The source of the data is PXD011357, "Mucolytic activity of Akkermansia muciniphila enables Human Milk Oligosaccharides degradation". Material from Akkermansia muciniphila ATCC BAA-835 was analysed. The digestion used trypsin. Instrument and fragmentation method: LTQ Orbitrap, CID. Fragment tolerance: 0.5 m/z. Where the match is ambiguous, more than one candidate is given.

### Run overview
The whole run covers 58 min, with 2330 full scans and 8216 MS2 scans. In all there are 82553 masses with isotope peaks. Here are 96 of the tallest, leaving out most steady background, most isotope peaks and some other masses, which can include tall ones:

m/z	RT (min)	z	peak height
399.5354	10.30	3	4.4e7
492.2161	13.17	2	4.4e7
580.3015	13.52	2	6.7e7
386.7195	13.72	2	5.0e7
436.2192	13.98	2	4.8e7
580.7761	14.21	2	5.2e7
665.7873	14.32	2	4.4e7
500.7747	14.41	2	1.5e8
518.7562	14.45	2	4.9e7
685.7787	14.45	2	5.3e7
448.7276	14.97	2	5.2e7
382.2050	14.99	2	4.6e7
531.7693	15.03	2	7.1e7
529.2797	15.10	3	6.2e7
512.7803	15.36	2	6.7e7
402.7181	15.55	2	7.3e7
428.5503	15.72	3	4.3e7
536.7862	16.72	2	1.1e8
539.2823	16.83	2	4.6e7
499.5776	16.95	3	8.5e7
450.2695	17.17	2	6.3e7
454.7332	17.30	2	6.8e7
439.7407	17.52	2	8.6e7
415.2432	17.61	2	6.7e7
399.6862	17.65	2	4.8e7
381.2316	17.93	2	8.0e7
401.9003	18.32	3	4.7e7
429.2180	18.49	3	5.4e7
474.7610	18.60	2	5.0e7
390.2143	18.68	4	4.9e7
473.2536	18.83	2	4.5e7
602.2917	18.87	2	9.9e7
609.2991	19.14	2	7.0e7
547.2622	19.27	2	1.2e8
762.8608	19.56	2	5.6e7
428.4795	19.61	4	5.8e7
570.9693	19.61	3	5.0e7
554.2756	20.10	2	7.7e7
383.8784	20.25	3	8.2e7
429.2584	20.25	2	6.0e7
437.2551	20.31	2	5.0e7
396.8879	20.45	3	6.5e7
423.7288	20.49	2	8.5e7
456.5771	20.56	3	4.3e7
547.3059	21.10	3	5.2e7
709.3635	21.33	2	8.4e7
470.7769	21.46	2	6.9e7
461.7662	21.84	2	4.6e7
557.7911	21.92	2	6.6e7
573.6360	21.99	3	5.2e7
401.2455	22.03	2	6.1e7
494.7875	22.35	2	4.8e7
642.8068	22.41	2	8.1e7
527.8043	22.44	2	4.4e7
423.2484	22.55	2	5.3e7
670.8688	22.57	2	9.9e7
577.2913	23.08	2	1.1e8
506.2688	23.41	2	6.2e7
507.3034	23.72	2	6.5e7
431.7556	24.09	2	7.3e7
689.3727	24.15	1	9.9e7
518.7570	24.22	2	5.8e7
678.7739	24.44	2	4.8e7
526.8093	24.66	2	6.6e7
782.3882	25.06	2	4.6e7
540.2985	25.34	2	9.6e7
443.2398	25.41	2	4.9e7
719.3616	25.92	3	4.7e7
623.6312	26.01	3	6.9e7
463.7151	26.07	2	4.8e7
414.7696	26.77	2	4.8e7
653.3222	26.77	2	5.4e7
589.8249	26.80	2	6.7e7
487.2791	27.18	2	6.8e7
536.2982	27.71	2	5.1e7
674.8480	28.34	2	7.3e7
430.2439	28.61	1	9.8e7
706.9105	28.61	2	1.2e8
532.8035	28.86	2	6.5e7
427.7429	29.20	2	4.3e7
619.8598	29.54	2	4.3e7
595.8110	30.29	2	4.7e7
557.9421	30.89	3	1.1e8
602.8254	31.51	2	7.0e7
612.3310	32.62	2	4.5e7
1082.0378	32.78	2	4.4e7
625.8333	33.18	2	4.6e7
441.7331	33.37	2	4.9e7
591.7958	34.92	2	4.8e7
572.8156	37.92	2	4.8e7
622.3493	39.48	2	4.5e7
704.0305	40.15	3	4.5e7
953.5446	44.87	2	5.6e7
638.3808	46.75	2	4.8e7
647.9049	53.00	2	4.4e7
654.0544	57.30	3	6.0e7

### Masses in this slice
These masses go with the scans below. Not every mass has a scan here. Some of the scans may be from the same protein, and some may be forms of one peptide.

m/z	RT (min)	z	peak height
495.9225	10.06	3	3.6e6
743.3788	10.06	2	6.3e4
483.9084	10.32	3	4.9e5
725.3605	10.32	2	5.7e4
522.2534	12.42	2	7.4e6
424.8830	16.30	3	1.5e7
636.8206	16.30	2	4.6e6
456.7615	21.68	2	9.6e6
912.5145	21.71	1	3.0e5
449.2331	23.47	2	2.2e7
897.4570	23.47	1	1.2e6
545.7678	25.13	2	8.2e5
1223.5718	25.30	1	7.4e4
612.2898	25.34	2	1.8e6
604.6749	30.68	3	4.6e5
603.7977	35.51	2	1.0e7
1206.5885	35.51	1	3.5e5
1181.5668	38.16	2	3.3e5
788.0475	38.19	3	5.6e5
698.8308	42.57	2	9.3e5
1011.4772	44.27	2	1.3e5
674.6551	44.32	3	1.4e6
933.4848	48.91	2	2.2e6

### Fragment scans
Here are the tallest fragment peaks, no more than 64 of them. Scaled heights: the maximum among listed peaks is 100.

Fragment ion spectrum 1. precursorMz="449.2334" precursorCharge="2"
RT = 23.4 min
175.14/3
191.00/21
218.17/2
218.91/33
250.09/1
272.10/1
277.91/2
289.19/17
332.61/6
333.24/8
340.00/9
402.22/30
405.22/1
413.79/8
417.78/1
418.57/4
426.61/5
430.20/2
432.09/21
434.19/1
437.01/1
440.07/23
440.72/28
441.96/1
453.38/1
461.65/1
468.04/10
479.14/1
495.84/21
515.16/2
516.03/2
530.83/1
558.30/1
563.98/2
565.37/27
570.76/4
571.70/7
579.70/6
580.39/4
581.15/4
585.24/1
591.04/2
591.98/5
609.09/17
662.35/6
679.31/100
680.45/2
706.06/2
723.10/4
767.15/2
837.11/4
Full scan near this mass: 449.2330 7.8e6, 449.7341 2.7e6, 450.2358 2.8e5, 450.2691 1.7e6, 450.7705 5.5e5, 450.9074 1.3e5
Candidate peptides:
1. AFNYLNR | almost certain
Protein: Tetratricopeptide TPR_2 repeat protein (Amuc_0544, B2UP12)
Peak labels:
175.14/3 = y1
191.00/21 = a2
218.17/2 = n/a
218.91/33 = b2
250.09/1 = n/a
272.10/1 = n/a
277.91/2 = n/a
289.19/17 = y2
332.61/6 = n/a
333.24/8 = b3
340.00/9 = y5 2+
402.22/30 = y3
405.22/1 = n/a
413.79/8 = y6 2+
417.78/1 = n/a
418.57/4 = n/a
426.61/5 = n/a
430.20/2 = n/a
432.09/21 = n/a
434.19/1 = n/a
437.01/1 = n/a
440.07/23 = parent-H2O 2+
440.72/28 = n/a
441.96/1 = n/a
453.38/1 = n/a
461.65/1 = n/a
468.04/10 = n/a
479.14/1 = n/a
495.84/21 = n/a
515.16/2 = n/a
516.03/2 = n/a
530.83/1 = n/a
558.30/1 = n/a
563.98/2 = n/a
565.37/27 = y4
570.76/4 = n/a
571.70/7 = n/a
579.70/6 = n/a
580.39/4 = n/a
581.15/4 = n/a
585.24/1 = n/a
591.04/2 = n/a
591.98/5 = n/a
609.09/17 = b5
662.35/6 = y5-NH3
679.31/100 = y5
680.45/2 = y5 iso1
706.06/2 = n/a
723.10/4 = n/a
767.15/2 = n/a
837.11/4 = n/a

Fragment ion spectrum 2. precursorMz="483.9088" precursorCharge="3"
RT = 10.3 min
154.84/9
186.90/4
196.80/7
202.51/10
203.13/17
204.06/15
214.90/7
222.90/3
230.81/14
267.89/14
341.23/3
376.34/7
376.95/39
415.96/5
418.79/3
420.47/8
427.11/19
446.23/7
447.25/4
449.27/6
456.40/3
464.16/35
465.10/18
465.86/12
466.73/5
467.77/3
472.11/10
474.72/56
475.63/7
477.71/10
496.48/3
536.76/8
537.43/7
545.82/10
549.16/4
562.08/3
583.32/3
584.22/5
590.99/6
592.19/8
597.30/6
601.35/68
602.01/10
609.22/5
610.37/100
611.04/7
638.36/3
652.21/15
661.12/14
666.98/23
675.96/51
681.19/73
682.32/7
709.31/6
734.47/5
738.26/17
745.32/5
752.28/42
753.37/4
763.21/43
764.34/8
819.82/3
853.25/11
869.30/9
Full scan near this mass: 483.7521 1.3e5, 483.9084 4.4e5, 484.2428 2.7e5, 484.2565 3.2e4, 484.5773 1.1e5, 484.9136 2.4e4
Candidate peptides:
1. VMELHKDDPTHK | highly likely
Protein: Tetratricopeptide TPR_2 repeat protein (Amuc_0544, B2UP12)
Peak labels:
154.84/9 = n/a
186.90/4 = n/a
196.80/7 = n/a
202.51/10 = n/a
203.13/17 = a2
204.06/15 = n/a
214.90/7 = n/a
222.90/3 = n/a
230.81/14 = b2
267.89/14 = n/a
341.23/3 = n/a
376.34/7 = n/a
376.95/39 = n/a
415.96/5 = n/a
418.79/3 = n/a
420.47/8 = y7 2+
427.11/19 = b7 2+
446.23/7 = n/a
447.25/4 = n/a
449.27/6 = n/a
456.40/3 = n/a
464.16/35 = n/a
465.10/18 = n/a
465.86/12 = n/a
466.73/5 = n/a
467.77/3 = n/a
472.11/10 = n/a
474.72/56 = n/a
475.63/7 = n/a
477.71/10 = n/a
496.48/3 = n/a
536.76/8 = n/a
537.43/7 = n/a
545.82/10 = y9 2+
549.16/4 = n/a
562.08/3 = n/a
583.32/3 = n/a
584.22/5 = n/a
590.99/6 = n/a
592.19/8 = b5-H2O
597.30/6 = y5
601.35/68 = y10-H2O 2+
602.01/10 = n/a
609.22/5 = n/a
610.37/100 = y10 2+
611.04/7 = n/a
638.36/3 = n/a
652.21/15 = b11 2+
661.12/14 = n/a
666.98/23 = n/a
675.96/51 = y11 2+
681.19/73 = n/a
682.32/7 = n/a
709.31/6 = n/a
734.47/5 = n/a
738.26/17 = b6
745.32/5 = n/a
752.28/42 = n/a
753.37/4 = n/a
763.21/43 = n/a
764.34/8 = n/a
819.82/3 = n/a
853.25/11 = b7
869.30/9 = n/a

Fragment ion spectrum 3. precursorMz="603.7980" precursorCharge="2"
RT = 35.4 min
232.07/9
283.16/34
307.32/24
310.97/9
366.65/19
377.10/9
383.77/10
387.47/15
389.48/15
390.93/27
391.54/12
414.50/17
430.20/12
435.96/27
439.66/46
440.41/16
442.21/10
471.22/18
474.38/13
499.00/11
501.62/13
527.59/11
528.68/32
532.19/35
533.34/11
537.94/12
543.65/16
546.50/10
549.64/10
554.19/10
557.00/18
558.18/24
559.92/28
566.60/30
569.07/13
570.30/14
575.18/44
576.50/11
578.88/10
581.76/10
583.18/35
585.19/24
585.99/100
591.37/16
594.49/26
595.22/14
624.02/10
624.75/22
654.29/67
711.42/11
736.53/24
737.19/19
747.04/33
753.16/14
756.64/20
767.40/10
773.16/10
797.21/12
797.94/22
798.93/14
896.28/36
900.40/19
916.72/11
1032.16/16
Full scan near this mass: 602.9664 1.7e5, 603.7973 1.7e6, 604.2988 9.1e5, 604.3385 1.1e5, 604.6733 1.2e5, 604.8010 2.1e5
Candidate peptides:
1. FYELALYC[+57.0215]K | almost certain
Protein: Tetratricopeptide TPR_2 repeat protein (Amuc_0544, B2UP12)
Peak labels:
232.07/9 = n/a
283.16/34 = a2
307.32/24 = n/a
310.97/9 = b2
366.65/19 = n/a
377.10/9 = n/a
383.77/10 = n/a
387.47/15 = n/a
389.48/15 = n/a
390.93/27 = n/a
391.54/12 = n/a
414.50/17 = n/a
430.20/12 = n/a
435.96/27 = n/a
439.66/46 = n/a
440.41/16 = n/a
442.21/10 = n/a
471.22/18 = n/a
474.38/13 = n/a
499.00/11 = n/a
501.62/13 = n/a
527.59/11 = n/a
528.68/32 = n/a
532.19/35 = n/a
533.34/11 = n/a
537.94/12 = n/a
543.65/16 = n/a
546.50/10 = n/a
549.64/10 = n/a
554.19/10 = n/a
557.00/18 = n/a
558.18/24 = n/a
559.92/28 = n/a
566.60/30 = n/a
569.07/13 = n/a
570.30/14 = n/a
575.18/44 = n/a
576.50/11 = n/a
578.88/10 = n/a
581.76/10 = n/a
583.18/35 = y4
585.19/24 = n/a
585.99/100 = n/a
591.37/16 = n/a
594.49/26 = n/a
595.22/14 = n/a
624.02/10 = n/a
624.75/22 = n/a
654.29/67 = y5
711.42/11 = n/a
736.53/24 = n/a
737.19/19 = b6
747.04/33 = n/a
753.16/14 = n/a
756.64/20 = n/a
767.40/10 = y6
773.16/10 = n/a
797.21/12 = n/a
797.94/22 = n/a
798.93/14 = n/a
896.28/36 = y7
900.40/19 = b7
916.72/11 = n/a
1032.16/16 = n/a

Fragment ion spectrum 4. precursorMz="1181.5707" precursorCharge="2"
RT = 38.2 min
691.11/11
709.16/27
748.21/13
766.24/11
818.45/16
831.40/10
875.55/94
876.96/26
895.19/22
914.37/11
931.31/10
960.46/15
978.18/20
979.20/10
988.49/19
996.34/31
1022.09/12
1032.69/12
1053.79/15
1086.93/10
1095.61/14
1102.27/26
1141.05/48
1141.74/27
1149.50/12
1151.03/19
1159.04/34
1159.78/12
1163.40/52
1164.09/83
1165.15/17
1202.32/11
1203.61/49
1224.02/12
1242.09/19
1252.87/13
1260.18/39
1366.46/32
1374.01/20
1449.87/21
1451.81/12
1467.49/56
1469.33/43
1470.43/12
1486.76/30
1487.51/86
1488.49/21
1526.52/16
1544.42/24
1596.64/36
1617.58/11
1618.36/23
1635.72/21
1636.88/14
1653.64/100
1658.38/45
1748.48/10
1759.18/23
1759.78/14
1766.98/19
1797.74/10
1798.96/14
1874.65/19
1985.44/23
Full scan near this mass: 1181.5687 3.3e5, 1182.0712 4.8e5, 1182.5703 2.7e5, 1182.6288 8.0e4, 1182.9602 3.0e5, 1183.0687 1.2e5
Candidate peptides:
1. TAM[+15.9949]YLLGETYTNLGNTDEAIR | almost certain
Protein: Tetratricopeptide TPR_2 repeat protein (Amuc_0544, B2UP12)
Peak labels:
691.11/11 = b6-H2O
709.16/27 = b6
748.21/13 = b7-H2O
766.24/11 = b7
818.45/16 = y7 or y15-H2O 2+
831.40/10 = n/a
875.55/94 = n/a
876.96/26 = n/a
895.19/22 = b8
914.37/11 = n/a
931.31/10 = n/a
960.46/15 = n/a
978.18/20 = b9-H2O
979.20/10 = b9-H2O iso1
988.49/19 = y9
996.34/31 = b9
1022.09/12 = y18 2+
1032.69/12 = n/a
1053.79/15 = n/a
1086.93/10 = n/a
1095.61/14 = y19 2+
1102.27/26 = y10
1141.05/48 = n/a
1141.74/27 = n/a
1149.50/12 = n/a
1151.03/19 = n/a
1159.04/34 = n/a
1159.78/12 = n/a
1163.40/52 = n/a
1164.09/83 = n/a
1165.15/17 = n/a
1202.32/11 = n/a
1203.61/49 = y11
1224.02/12 = n/a
1242.09/19 = n/a
1252.87/13 = n/a
1260.18/39 = b11
1366.46/32 = y12
1374.01/20 = n/a
1449.87/21 = n/a
1451.81/12 = n/a
1467.49/56 = y13
1469.33/43 = n/a
1470.43/12 = n/a
1486.76/30 = n/a
1487.51/86 = b13
1488.49/21 = b13 iso1
1526.52/16 = b14-H2O
1544.42/24 = b14
1596.64/36 = y14
1617.58/11 = n/a
1618.36/23 = n/a
1635.72/21 = n/a
1636.88/14 = n/a
1653.64/100 = y15
1658.38/45 = b15
1748.48/10 = n/a
1759.18/23 = n/a
1759.78/14 = b16
1766.98/19 = n/a
1797.74/10 = n/a
1798.96/14 = n/a
1874.65/19 = b17
1985.44/23 = n/a

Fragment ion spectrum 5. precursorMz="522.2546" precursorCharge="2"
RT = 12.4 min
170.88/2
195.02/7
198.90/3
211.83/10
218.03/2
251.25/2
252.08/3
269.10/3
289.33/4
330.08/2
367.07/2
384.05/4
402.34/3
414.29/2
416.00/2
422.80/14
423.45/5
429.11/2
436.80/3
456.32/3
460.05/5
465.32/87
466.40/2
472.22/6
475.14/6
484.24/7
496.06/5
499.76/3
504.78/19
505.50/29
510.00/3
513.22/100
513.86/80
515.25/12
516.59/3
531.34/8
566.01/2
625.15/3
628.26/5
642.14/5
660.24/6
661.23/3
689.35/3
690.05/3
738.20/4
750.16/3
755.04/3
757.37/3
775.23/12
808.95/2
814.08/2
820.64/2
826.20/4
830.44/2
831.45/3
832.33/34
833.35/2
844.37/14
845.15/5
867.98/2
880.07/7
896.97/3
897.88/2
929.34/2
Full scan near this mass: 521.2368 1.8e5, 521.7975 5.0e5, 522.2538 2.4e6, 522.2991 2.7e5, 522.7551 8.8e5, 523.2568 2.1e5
Candidate peptides:
1. NPGDEELAAK | almost certain
Protein: Tetratricopeptide TPR_2 repeat protein (Amuc_0544, B2UP12)
Peak labels:
170.88/2 = n/a
195.02/7 = b2-NH3
198.90/3 = n/a
211.83/10 = b2
218.03/2 = y2
251.25/2 = n/a
252.08/3 = b3-NH3
269.10/3 = b3
289.33/4 = n/a
330.08/2 = n/a
367.07/2 = b4-NH3
384.05/4 = b4
402.34/3 = y4
414.29/2 = n/a
416.00/2 = n/a
422.80/14 = n/a
423.45/5 = n/a
429.11/2 = n/a
436.80/3 = n/a
456.32/3 = n/a
460.05/5 = n/a
465.32/87 = y9 2+
466.40/2 = n/a
472.22/6 = n/a
475.14/6 = n/a
484.24/7 = n/a
496.06/5 = b5-NH3
499.76/3 = n/a
504.78/19 = n/a
505.50/29 = n/a
510.00/3 = n/a
513.22/100 = parent-H2O 2+
513.86/80 = n/a
515.25/12 = n/a
516.59/3 = n/a
531.34/8 = y5
566.01/2 = n/a
625.15/3 = b6-NH3
628.26/5 = n/a
642.14/5 = b6
660.24/6 = y6
661.23/3 = y6 iso1
689.35/3 = n/a
690.05/3 = n/a
738.20/4 = b7-NH3
750.16/3 = n/a
755.04/3 = n/a
757.37/3 = y7-H2O
775.23/12 = y7
808.95/2 = n/a
814.08/2 = n/a
820.64/2 = n/a
826.20/4 = b8
830.44/2 = n/a
831.45/3 = n/a
832.33/34 = y8
833.35/2 = y8 iso1
844.37/14 = n/a
845.15/5 = n/a
867.98/2 = n/a
880.07/7 = n/a
896.97/3 = n/a
897.88/2 = n/a
929.34/2 = n/a

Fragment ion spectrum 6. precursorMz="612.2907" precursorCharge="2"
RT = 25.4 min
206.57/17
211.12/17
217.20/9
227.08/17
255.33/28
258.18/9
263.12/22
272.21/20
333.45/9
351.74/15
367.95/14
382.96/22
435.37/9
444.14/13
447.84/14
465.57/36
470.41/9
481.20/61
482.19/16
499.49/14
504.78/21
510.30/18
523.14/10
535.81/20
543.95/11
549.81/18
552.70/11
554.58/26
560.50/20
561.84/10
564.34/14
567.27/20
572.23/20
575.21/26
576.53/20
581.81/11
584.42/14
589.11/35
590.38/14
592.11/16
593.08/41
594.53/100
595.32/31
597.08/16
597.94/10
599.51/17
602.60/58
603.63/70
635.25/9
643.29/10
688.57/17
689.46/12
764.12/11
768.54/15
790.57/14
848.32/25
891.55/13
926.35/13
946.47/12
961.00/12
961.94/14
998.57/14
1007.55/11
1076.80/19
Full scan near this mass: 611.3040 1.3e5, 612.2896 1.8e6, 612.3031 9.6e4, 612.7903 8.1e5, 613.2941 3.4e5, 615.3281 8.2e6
Candidate peptides:
1. FDLC[+57.0215]VQQADK | almost certain
Protein: Tetratricopeptide TPR_2 repeat protein (Amuc_0544, B2UP12)
Peak labels:
206.57/17 = n/a
211.12/17 = n/a
217.20/9 = n/a
227.08/17 = n/a
255.33/28 = n/a
258.18/9 = n/a
263.12/22 = b2
272.21/20 = n/a
333.45/9 = n/a
351.74/15 = n/a
367.95/14 = n/a
382.96/22 = n/a
435.37/9 = n/a
444.14/13 = y4-NH3
447.84/14 = n/a
465.57/36 = n/a
470.41/9 = n/a
481.20/61 = y8 2+
482.19/16 = n/a
499.49/14 = n/a
504.78/21 = n/a
510.30/18 = n/a
523.14/10 = n/a
535.81/20 = n/a
543.95/11 = n/a
549.81/18 = n/a
552.70/11 = n/a
554.58/26 = n/a
560.50/20 = n/a
561.84/10 = n/a
564.34/14 = n/a
567.27/20 = n/a
572.23/20 = y5-NH3
575.21/26 = n/a
576.53/20 = n/a
581.81/11 = n/a
584.42/14 = n/a
589.11/35 = y5
590.38/14 = n/a
592.11/16 = n/a
593.08/41 = n/a
594.53/100 = n/a
595.32/31 = n/a
597.08/16 = n/a
597.94/10 = n/a
599.51/17 = n/a
602.60/58 = n/a
603.63/70 = parent-H2O 2+
635.25/9 = b5
643.29/10 = n/a
688.57/17 = n/a
689.46/12 = n/a
764.12/11 = n/a
768.54/15 = n/a
790.57/14 = n/a
848.32/25 = y7
891.55/13 = n/a
926.35/13 = n/a
946.47/12 = n/a
961.00/12 = n/a
961.94/14 = n/a
998.57/14 = n/a
1007.55/11 = n/a
1076.80/19 = n/a

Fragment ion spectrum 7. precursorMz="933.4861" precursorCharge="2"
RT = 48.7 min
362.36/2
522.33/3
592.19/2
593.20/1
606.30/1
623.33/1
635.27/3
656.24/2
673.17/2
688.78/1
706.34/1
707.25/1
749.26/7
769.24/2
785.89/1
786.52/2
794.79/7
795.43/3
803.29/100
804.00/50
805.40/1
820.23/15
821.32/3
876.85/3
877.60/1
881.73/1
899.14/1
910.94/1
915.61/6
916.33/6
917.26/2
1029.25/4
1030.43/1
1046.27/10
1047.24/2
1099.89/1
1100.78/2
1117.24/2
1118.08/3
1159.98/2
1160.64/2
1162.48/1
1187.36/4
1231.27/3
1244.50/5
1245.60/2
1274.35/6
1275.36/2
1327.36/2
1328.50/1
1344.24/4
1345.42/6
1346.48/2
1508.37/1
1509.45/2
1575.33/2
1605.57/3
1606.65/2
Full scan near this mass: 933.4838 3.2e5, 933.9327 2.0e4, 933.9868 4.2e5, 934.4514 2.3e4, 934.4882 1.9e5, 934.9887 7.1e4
Candidate peptides:
1. LFPYANNLLANLC[+57.0215]AGSK | almost certain
Protein: Tetratricopeptide TPR_2 repeat protein (Amuc_0544, B2UP12)
Peak labels:
362.36/2 = n/a
522.33/3 = n/a
592.19/2 = b5
593.20/1 = b5 iso1
606.30/1 = n/a
623.33/1 = n/a
635.27/3 = y6
656.24/2 = n/a
673.17/2 = y13 2+
688.78/1 = n/a
706.34/1 = n/a
707.25/1 = n/a
749.26/7 = y7
769.24/2 = n/a
785.89/1 = n/a
786.52/2 = n/a
794.79/7 = n/a
795.43/3 = n/a
803.29/100 = y15 2+ or b7-NH3
804.00/50 = n/a
805.40/1 = n/a
820.23/15 = b7 or y8
821.32/3 = n/a
876.85/3 = y16 2+
877.60/1 = n/a
881.73/1 = n/a
899.14/1 = n/a
910.94/1 = n/a
915.61/6 = n/a
916.33/6 = n/a
917.26/2 = n/a
1029.25/4 = n/a
1030.43/1 = n/a
1046.27/10 = y10 or b9
1047.24/2 = n/a
1099.89/1 = n/a
1100.78/2 = n/a
1117.24/2 = n/a
1118.08/3 = n/a
1159.98/2 = n/a
1160.64/2 = y11
1162.48/1 = n/a
1187.36/4 = n/a
1231.27/3 = n/a
1244.50/5 = n/a
1245.60/2 = n/a
1274.35/6 = y12
1275.36/2 = y12 iso1
1327.36/2 = n/a
1328.50/1 = n/a
1344.24/4 = n/a
1345.42/6 = y13
1346.48/2 = y13 iso1
1508.37/1 = n/a
1509.45/2 = n/a
1575.33/2 = n/a
1605.57/3 = y15
1606.65/2 = y15 iso1

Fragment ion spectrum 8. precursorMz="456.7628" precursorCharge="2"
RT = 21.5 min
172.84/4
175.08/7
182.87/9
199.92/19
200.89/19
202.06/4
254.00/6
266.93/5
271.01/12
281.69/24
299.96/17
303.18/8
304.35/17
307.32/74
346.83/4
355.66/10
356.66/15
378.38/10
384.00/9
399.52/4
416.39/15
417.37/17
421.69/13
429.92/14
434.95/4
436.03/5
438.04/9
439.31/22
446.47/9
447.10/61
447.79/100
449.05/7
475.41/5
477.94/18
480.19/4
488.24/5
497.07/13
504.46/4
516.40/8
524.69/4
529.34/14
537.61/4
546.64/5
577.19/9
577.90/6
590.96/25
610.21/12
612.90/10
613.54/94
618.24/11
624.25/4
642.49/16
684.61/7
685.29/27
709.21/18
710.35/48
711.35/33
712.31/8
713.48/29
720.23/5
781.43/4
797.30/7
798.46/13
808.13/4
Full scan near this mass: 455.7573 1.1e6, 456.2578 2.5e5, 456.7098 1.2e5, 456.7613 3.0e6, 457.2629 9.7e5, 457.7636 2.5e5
Candidate peptides:
1. EAVPVLER | almost certain
Protein: Tetratricopeptide TPR_2 repeat protein (Amuc_0544, B2UP12)
Peak labels:
172.84/4 = n/a
175.08/7 = y1
182.87/9 = n/a
199.92/19 = n/a
200.89/19 = n/a
202.06/4 = n/a
254.00/6 = n/a
266.93/5 = n/a
271.01/12 = n/a
281.69/24 = n/a
299.96/17 = n/a
303.18/8 = n/a
304.35/17 = y2
307.32/74 = y5 2+
346.83/4 = n/a
355.66/10 = n/a
356.66/15 = n/a
378.38/10 = n/a
384.00/9 = n/a
399.52/4 = n/a
416.39/15 = n/a
417.37/17 = y3
421.69/13 = n/a
429.92/14 = n/a
434.95/4 = n/a
436.03/5 = n/a
438.04/9 = n/a
439.31/22 = n/a
446.47/9 = n/a
447.10/61 = n/a
447.79/100 = parent-H2O 2+
449.05/7 = n/a
475.41/5 = n/a
477.94/18 = n/a
480.19/4 = n/a
488.24/5 = n/a
497.07/13 = n/a
504.46/4 = n/a
516.40/8 = y4
524.69/4 = n/a
529.34/14 = n/a
537.61/4 = n/a
546.64/5 = n/a
577.19/9 = n/a
577.90/6 = n/a
590.96/25 = n/a
610.21/12 = n/a
612.90/10 = n/a
613.54/94 = y5
618.24/11 = n/a
624.25/4 = n/a
642.49/16 = n/a
684.61/7 = n/a
685.29/27 = n/a
709.21/18 = n/a
710.35/48 = n/a
711.35/33 = n/a
712.31/8 = n/a
713.48/29 = n/a
720.23/5 = n/a
781.43/4 = n/a
797.30/7 = n/a
798.46/13 = n/a
808.13/4 = n/a

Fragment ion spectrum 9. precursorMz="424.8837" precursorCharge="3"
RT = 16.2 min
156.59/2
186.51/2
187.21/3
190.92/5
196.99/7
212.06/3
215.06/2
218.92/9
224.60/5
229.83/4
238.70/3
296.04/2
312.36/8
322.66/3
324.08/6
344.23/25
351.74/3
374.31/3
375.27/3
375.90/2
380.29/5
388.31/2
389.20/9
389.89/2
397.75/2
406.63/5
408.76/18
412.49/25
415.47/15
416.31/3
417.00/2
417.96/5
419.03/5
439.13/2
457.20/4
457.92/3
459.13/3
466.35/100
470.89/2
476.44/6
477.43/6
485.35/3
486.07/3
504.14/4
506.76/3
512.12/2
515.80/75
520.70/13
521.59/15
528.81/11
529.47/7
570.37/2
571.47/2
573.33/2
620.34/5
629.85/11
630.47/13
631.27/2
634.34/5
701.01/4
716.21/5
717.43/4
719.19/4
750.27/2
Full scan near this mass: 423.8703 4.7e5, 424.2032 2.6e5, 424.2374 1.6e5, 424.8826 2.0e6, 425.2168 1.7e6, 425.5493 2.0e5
Candidate peptides:
1. EIVDNFKDHR | almost certain
Protein: Tetratricopeptide TPR_2 repeat protein (Amuc_0544, B2UP12)
Peak labels:
156.59/2 = n/a
186.51/2 = n/a
187.21/3 = n/a
190.92/5 = n/a
196.99/7 = n/a
212.06/3 = n/a
215.06/2 = n/a
218.92/9 = n/a
224.60/5 = n/a
229.83/4 = n/a
238.70/3 = n/a
296.04/2 = n/a
312.36/8 = n/a
322.66/3 = n/a
324.08/6 = n/a
344.23/25 = y8 3+
351.74/3 = n/a
374.31/3 = n/a
375.27/3 = n/a
375.90/2 = n/a
380.29/5 = n/a
388.31/2 = n/a
389.20/9 = n/a
389.89/2 = n/a
397.75/2 = n/a
406.63/5 = n/a
408.76/18 = y6 2+
412.49/25 = n/a
415.47/15 = n/a
416.31/3 = n/a
417.00/2 = n/a
417.96/5 = n/a
419.03/5 = n/a
439.13/2 = n/a
457.20/4 = b4
457.92/3 = n/a
459.13/3 = n/a
466.35/100 = y7 2+
470.89/2 = n/a
476.44/6 = n/a
477.43/6 = n/a
485.35/3 = n/a
486.07/3 = n/a
504.14/4 = n/a
506.76/3 = n/a
512.12/2 = n/a
515.80/75 = y8 2+
520.70/13 = n/a
521.59/15 = n/a
528.81/11 = n/a
529.47/7 = n/a
570.37/2 = n/a
571.47/2 = n/a
573.33/2 = n/a
620.34/5 = n/a
629.85/11 = n/a
630.47/13 = n/a
631.27/2 = n/a
634.34/5 = n/a
701.01/4 = n/a
716.21/5 = n/a
717.43/4 = n/a
719.19/4 = n/a
750.27/2 = n/a

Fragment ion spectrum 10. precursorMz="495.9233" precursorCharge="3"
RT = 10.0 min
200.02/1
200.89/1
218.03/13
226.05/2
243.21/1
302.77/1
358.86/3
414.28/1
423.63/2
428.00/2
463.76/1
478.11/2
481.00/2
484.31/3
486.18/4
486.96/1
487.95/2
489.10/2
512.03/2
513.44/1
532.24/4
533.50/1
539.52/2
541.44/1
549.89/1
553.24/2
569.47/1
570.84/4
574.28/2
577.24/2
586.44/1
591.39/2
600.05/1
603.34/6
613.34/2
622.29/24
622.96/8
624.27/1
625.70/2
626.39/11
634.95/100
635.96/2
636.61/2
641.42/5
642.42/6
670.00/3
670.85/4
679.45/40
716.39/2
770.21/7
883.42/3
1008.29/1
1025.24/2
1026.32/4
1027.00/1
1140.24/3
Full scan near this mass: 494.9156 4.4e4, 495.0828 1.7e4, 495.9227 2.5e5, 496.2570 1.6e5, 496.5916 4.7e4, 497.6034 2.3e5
Candidate peptides:
1. KNPGDEELAAKDAK | almost certain
Protein: Tetratricopeptide TPR_2 repeat protein (Amuc_0544, B2UP12)
Peak labels:
200.02/1 = n/a
200.89/1 = n/a
218.03/13 = y2
226.05/2 = n/a
243.21/1 = n/a
302.77/1 = n/a
358.86/3 = y7 2+
414.28/1 = n/a
423.63/2 = n/a
428.00/2 = n/a
463.76/1 = n/a
478.11/2 = n/a
481.00/2 = n/a
484.31/3 = n/a
486.18/4 = n/a
486.96/1 = n/a
487.95/2 = y9 2+
489.10/2 = n/a
512.03/2 = b5
513.44/1 = n/a
532.24/4 = y5
533.50/1 = n/a
539.52/2 = n/a
541.44/1 = n/a
549.89/1 = n/a
553.24/2 = n/a
569.47/1 = n/a
570.84/4 = n/a
574.28/2 = n/a
577.24/2 = b11 2+
586.44/1 = n/a
591.39/2 = n/a
600.05/1 = n/a
603.34/6 = y6
613.34/2 = n/a
622.29/24 = y12 2+
622.96/8 = n/a
624.27/1 = n/a
625.70/2 = n/a
626.39/11 = n/a
634.95/100 = b12 2+
635.96/2 = n/a
636.61/2 = n/a
641.42/5 = b6
642.42/6 = n/a
670.00/3 = n/a
670.85/4 = n/a
679.45/40 = y13 2+
716.39/2 = n/a
770.21/7 = b7
883.42/3 = b8
1008.29/1 = n/a
1025.24/2 = n/a
1026.32/4 = n/a
1027.00/1 = n/a
1140.24/3 = n/a

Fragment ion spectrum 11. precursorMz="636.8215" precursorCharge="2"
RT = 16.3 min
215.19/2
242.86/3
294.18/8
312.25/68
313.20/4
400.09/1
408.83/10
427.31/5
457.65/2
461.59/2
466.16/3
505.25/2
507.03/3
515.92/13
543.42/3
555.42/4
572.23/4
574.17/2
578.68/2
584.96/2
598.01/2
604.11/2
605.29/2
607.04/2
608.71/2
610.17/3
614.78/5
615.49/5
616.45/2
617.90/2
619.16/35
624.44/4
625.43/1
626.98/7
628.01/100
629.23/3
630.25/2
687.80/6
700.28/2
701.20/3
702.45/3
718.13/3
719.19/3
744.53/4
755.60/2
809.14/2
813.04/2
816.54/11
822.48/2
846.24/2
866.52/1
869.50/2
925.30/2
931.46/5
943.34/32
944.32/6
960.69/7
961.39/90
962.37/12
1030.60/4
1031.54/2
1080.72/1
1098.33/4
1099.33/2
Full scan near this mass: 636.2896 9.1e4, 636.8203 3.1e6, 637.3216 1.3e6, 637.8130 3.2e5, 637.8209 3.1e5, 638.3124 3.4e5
Candidate peptides:
1. EIVDNFKDHR | almost certain
Protein: Tetratricopeptide TPR_2 repeat protein (Amuc_0544, B2UP12)
Peak labels:
215.19/2 = a2
242.86/3 = n/a
294.18/8 = y2-H2O
312.25/68 = y2
313.20/4 = n/a
400.09/1 = n/a
408.83/10 = y6 2+
427.31/5 = y3
457.65/2 = n/a
461.59/2 = n/a
466.16/3 = n/a
505.25/2 = n/a
507.03/3 = n/a
515.92/13 = y8 2+
543.42/3 = a5
555.42/4 = y4
572.23/4 = n/a
574.17/2 = n/a
578.68/2 = n/a
584.96/2 = n/a
598.01/2 = n/a
604.11/2 = n/a
605.29/2 = n/a
607.04/2 = n/a
608.71/2 = n/a
610.17/3 = n/a
614.78/5 = n/a
615.49/5 = n/a
616.45/2 = n/a
617.90/2 = n/a
619.16/35 = n/a
624.44/4 = n/a
625.43/1 = n/a
626.98/7 = n/a
628.01/100 = parent-H2O 2+
629.23/3 = n/a
630.25/2 = n/a
687.80/6 = n/a
700.28/2 = b6-H2O
701.20/3 = n/a
702.45/3 = y5
718.13/3 = n/a
719.19/3 = n/a
744.53/4 = n/a
755.60/2 = n/a
809.14/2 = n/a
813.04/2 = n/a
816.54/11 = y6
822.48/2 = n/a
846.24/2 = n/a
866.52/1 = n/a
869.50/2 = n/a
925.30/2 = n/a
931.46/5 = y7
943.34/32 = n/a
944.32/6 = n/a
960.69/7 = n/a
961.39/90 = b8
962.37/12 = b8 iso1
1030.60/4 = y8
1031.54/2 = y8 iso1
1080.72/1 = n/a
1098.33/4 = n/a
1099.33/2 = n/a

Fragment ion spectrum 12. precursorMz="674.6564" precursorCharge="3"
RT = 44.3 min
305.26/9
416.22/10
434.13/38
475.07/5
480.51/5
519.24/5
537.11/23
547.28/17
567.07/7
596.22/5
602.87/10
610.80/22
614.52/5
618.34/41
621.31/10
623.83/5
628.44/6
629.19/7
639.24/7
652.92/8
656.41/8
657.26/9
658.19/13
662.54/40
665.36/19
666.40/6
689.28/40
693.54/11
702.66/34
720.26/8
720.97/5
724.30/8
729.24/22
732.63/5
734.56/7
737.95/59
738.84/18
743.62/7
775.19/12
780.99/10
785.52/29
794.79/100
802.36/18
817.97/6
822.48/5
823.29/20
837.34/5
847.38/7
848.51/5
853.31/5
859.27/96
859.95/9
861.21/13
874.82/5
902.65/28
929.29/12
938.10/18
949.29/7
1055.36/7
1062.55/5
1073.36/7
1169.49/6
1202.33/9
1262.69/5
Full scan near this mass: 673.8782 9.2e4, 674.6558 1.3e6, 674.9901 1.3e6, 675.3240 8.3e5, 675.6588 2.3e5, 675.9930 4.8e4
Candidate peptides:
1. EHEQEAEGYFLAALESAK | almost certain
Protein: Tetratricopeptide TPR_2 repeat protein (Amuc_0544, B2UP12)
Peak labels:
305.26/9 = y3
416.22/10 = y4-H2O
434.13/38 = y4
475.07/5 = n/a
480.51/5 = n/a
519.24/5 = n/a
537.11/23 = b9 2+
547.28/17 = y5
567.07/7 = n/a
596.22/5 = n/a
602.87/10 = n/a
610.80/22 = b10 2+
614.52/5 = n/a
618.34/41 = y6
621.31/10 = n/a
623.83/5 = n/a
628.44/6 = n/a
629.19/7 = n/a
639.24/7 = n/a
652.92/8 = n/a
656.41/8 = n/a
657.26/9 = n/a
658.19/13 = b11-H2O 2+
662.54/40 = n/a
665.36/19 = n/a
666.40/6 = n/a
689.28/40 = y7
693.54/11 = n/a
702.66/34 = b12 2+
720.26/8 = n/a
720.97/5 = n/a
724.30/8 = b6
729.24/22 = b13-H2O 2+
732.63/5 = n/a
734.56/7 = n/a
737.95/59 = b13 2+
738.84/18 = n/a
743.62/7 = n/a
775.19/12 = n/a
780.99/10 = n/a
785.52/29 = n/a
794.79/100 = b14 2+
802.36/18 = y8
817.97/6 = n/a
822.48/5 = n/a
823.29/20 = n/a
837.34/5 = n/a
847.38/7 = n/a
848.51/5 = n/a
853.31/5 = b7
859.27/96 = b15 2+
859.95/9 = n/a
861.21/13 = n/a
874.82/5 = n/a
902.65/28 = b16 2+
929.29/12 = b17-H2O 2+
938.10/18 = y17-H2O 2+ or b17 2+
949.29/7 = n/a
1055.36/7 = b9-H2O
1062.55/5 = n/a
1073.36/7 = b9
1169.49/6 = y11
1202.33/9 = n/a
1262.69/5 = n/a

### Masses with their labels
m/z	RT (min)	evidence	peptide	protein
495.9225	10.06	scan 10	KNPGDEELAAKDAK	Tetratricopeptide TPR_2 repeat protein (B2UP12)
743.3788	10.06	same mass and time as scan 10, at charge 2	KNPGDEELAAKDAK	Tetratricopeptide TPR_2 repeat protein (B2UP12)
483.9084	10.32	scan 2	VMELHKDDPTHK	Tetratricopeptide TPR_2 repeat protein (B2UP12)
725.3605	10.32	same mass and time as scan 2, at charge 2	VMELHKDDPTHK	Tetratricopeptide TPR_2 repeat protein (B2UP12)
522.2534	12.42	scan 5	NPGDEELAAK	Tetratricopeptide TPR_2 repeat protein (B2UP12)
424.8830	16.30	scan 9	EIVDNFKDHR	Tetratricopeptide TPR_2 repeat protein (B2UP12)
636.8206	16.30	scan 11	EIVDNFKDHR	Tetratricopeptide TPR_2 repeat protein (B2UP12)
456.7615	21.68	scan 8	EAVPVLER	Tetratricopeptide TPR_2 repeat protein (B2UP12)
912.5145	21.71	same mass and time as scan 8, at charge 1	EAVPVLER	Tetratricopeptide TPR_2 repeat protein (B2UP12)
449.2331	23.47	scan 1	AFNYLNR	Tetratricopeptide TPR_2 repeat protein (B2UP12)
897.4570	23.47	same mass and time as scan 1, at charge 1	AFNYLNR	Tetratricopeptide TPR_2 repeat protein (B2UP12)
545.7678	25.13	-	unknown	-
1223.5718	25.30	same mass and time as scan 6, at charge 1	FDLC[+57.0215]VQQADK	Tetratricopeptide TPR_2 repeat protein (B2UP12)
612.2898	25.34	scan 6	FDLC[+57.0215]VQQADK	Tetratricopeptide TPR_2 repeat protein (B2UP12)
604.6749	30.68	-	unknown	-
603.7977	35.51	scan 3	FYELALYC[+57.0215]K	Tetratricopeptide TPR_2 repeat protein (B2UP12)
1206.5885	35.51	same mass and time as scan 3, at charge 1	FYELALYC[+57.0215]K	Tetratricopeptide TPR_2 repeat protein (B2UP12)
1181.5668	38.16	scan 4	TAM[+15.9949]YLLGETYTNLGNTDEAIR	Tetratricopeptide TPR_2 repeat protein (B2UP12)
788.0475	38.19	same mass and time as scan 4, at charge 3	TAM[+15.9949]YLLGETYTNLGNTDEAIR	Tetratricopeptide TPR_2 repeat protein (B2UP12)
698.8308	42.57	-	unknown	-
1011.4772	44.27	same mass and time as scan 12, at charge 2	EHEQEAEGYFLAALESAK	Tetratricopeptide TPR_2 repeat protein (B2UP12)
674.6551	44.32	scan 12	EHEQEAEGYFLAALESAK	Tetratricopeptide TPR_2 repeat protein (B2UP12)
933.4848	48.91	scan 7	LFPYANNLLANLC[+57.0215]AGSK	Tetratricopeptide TPR_2 repeat protein (B2UP12)

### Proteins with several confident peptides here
- Scans 1, 2, 3, 4, 5, 6, 7, 8, 9, 10, 11 and 12: 11 peptides of Tetratricopeptide TPR_2 repeat protein (Amuc_0544, B2UP12). These scans cover residues 430-460, 477-484, 497-517 and 542-607 of its 1077 residues.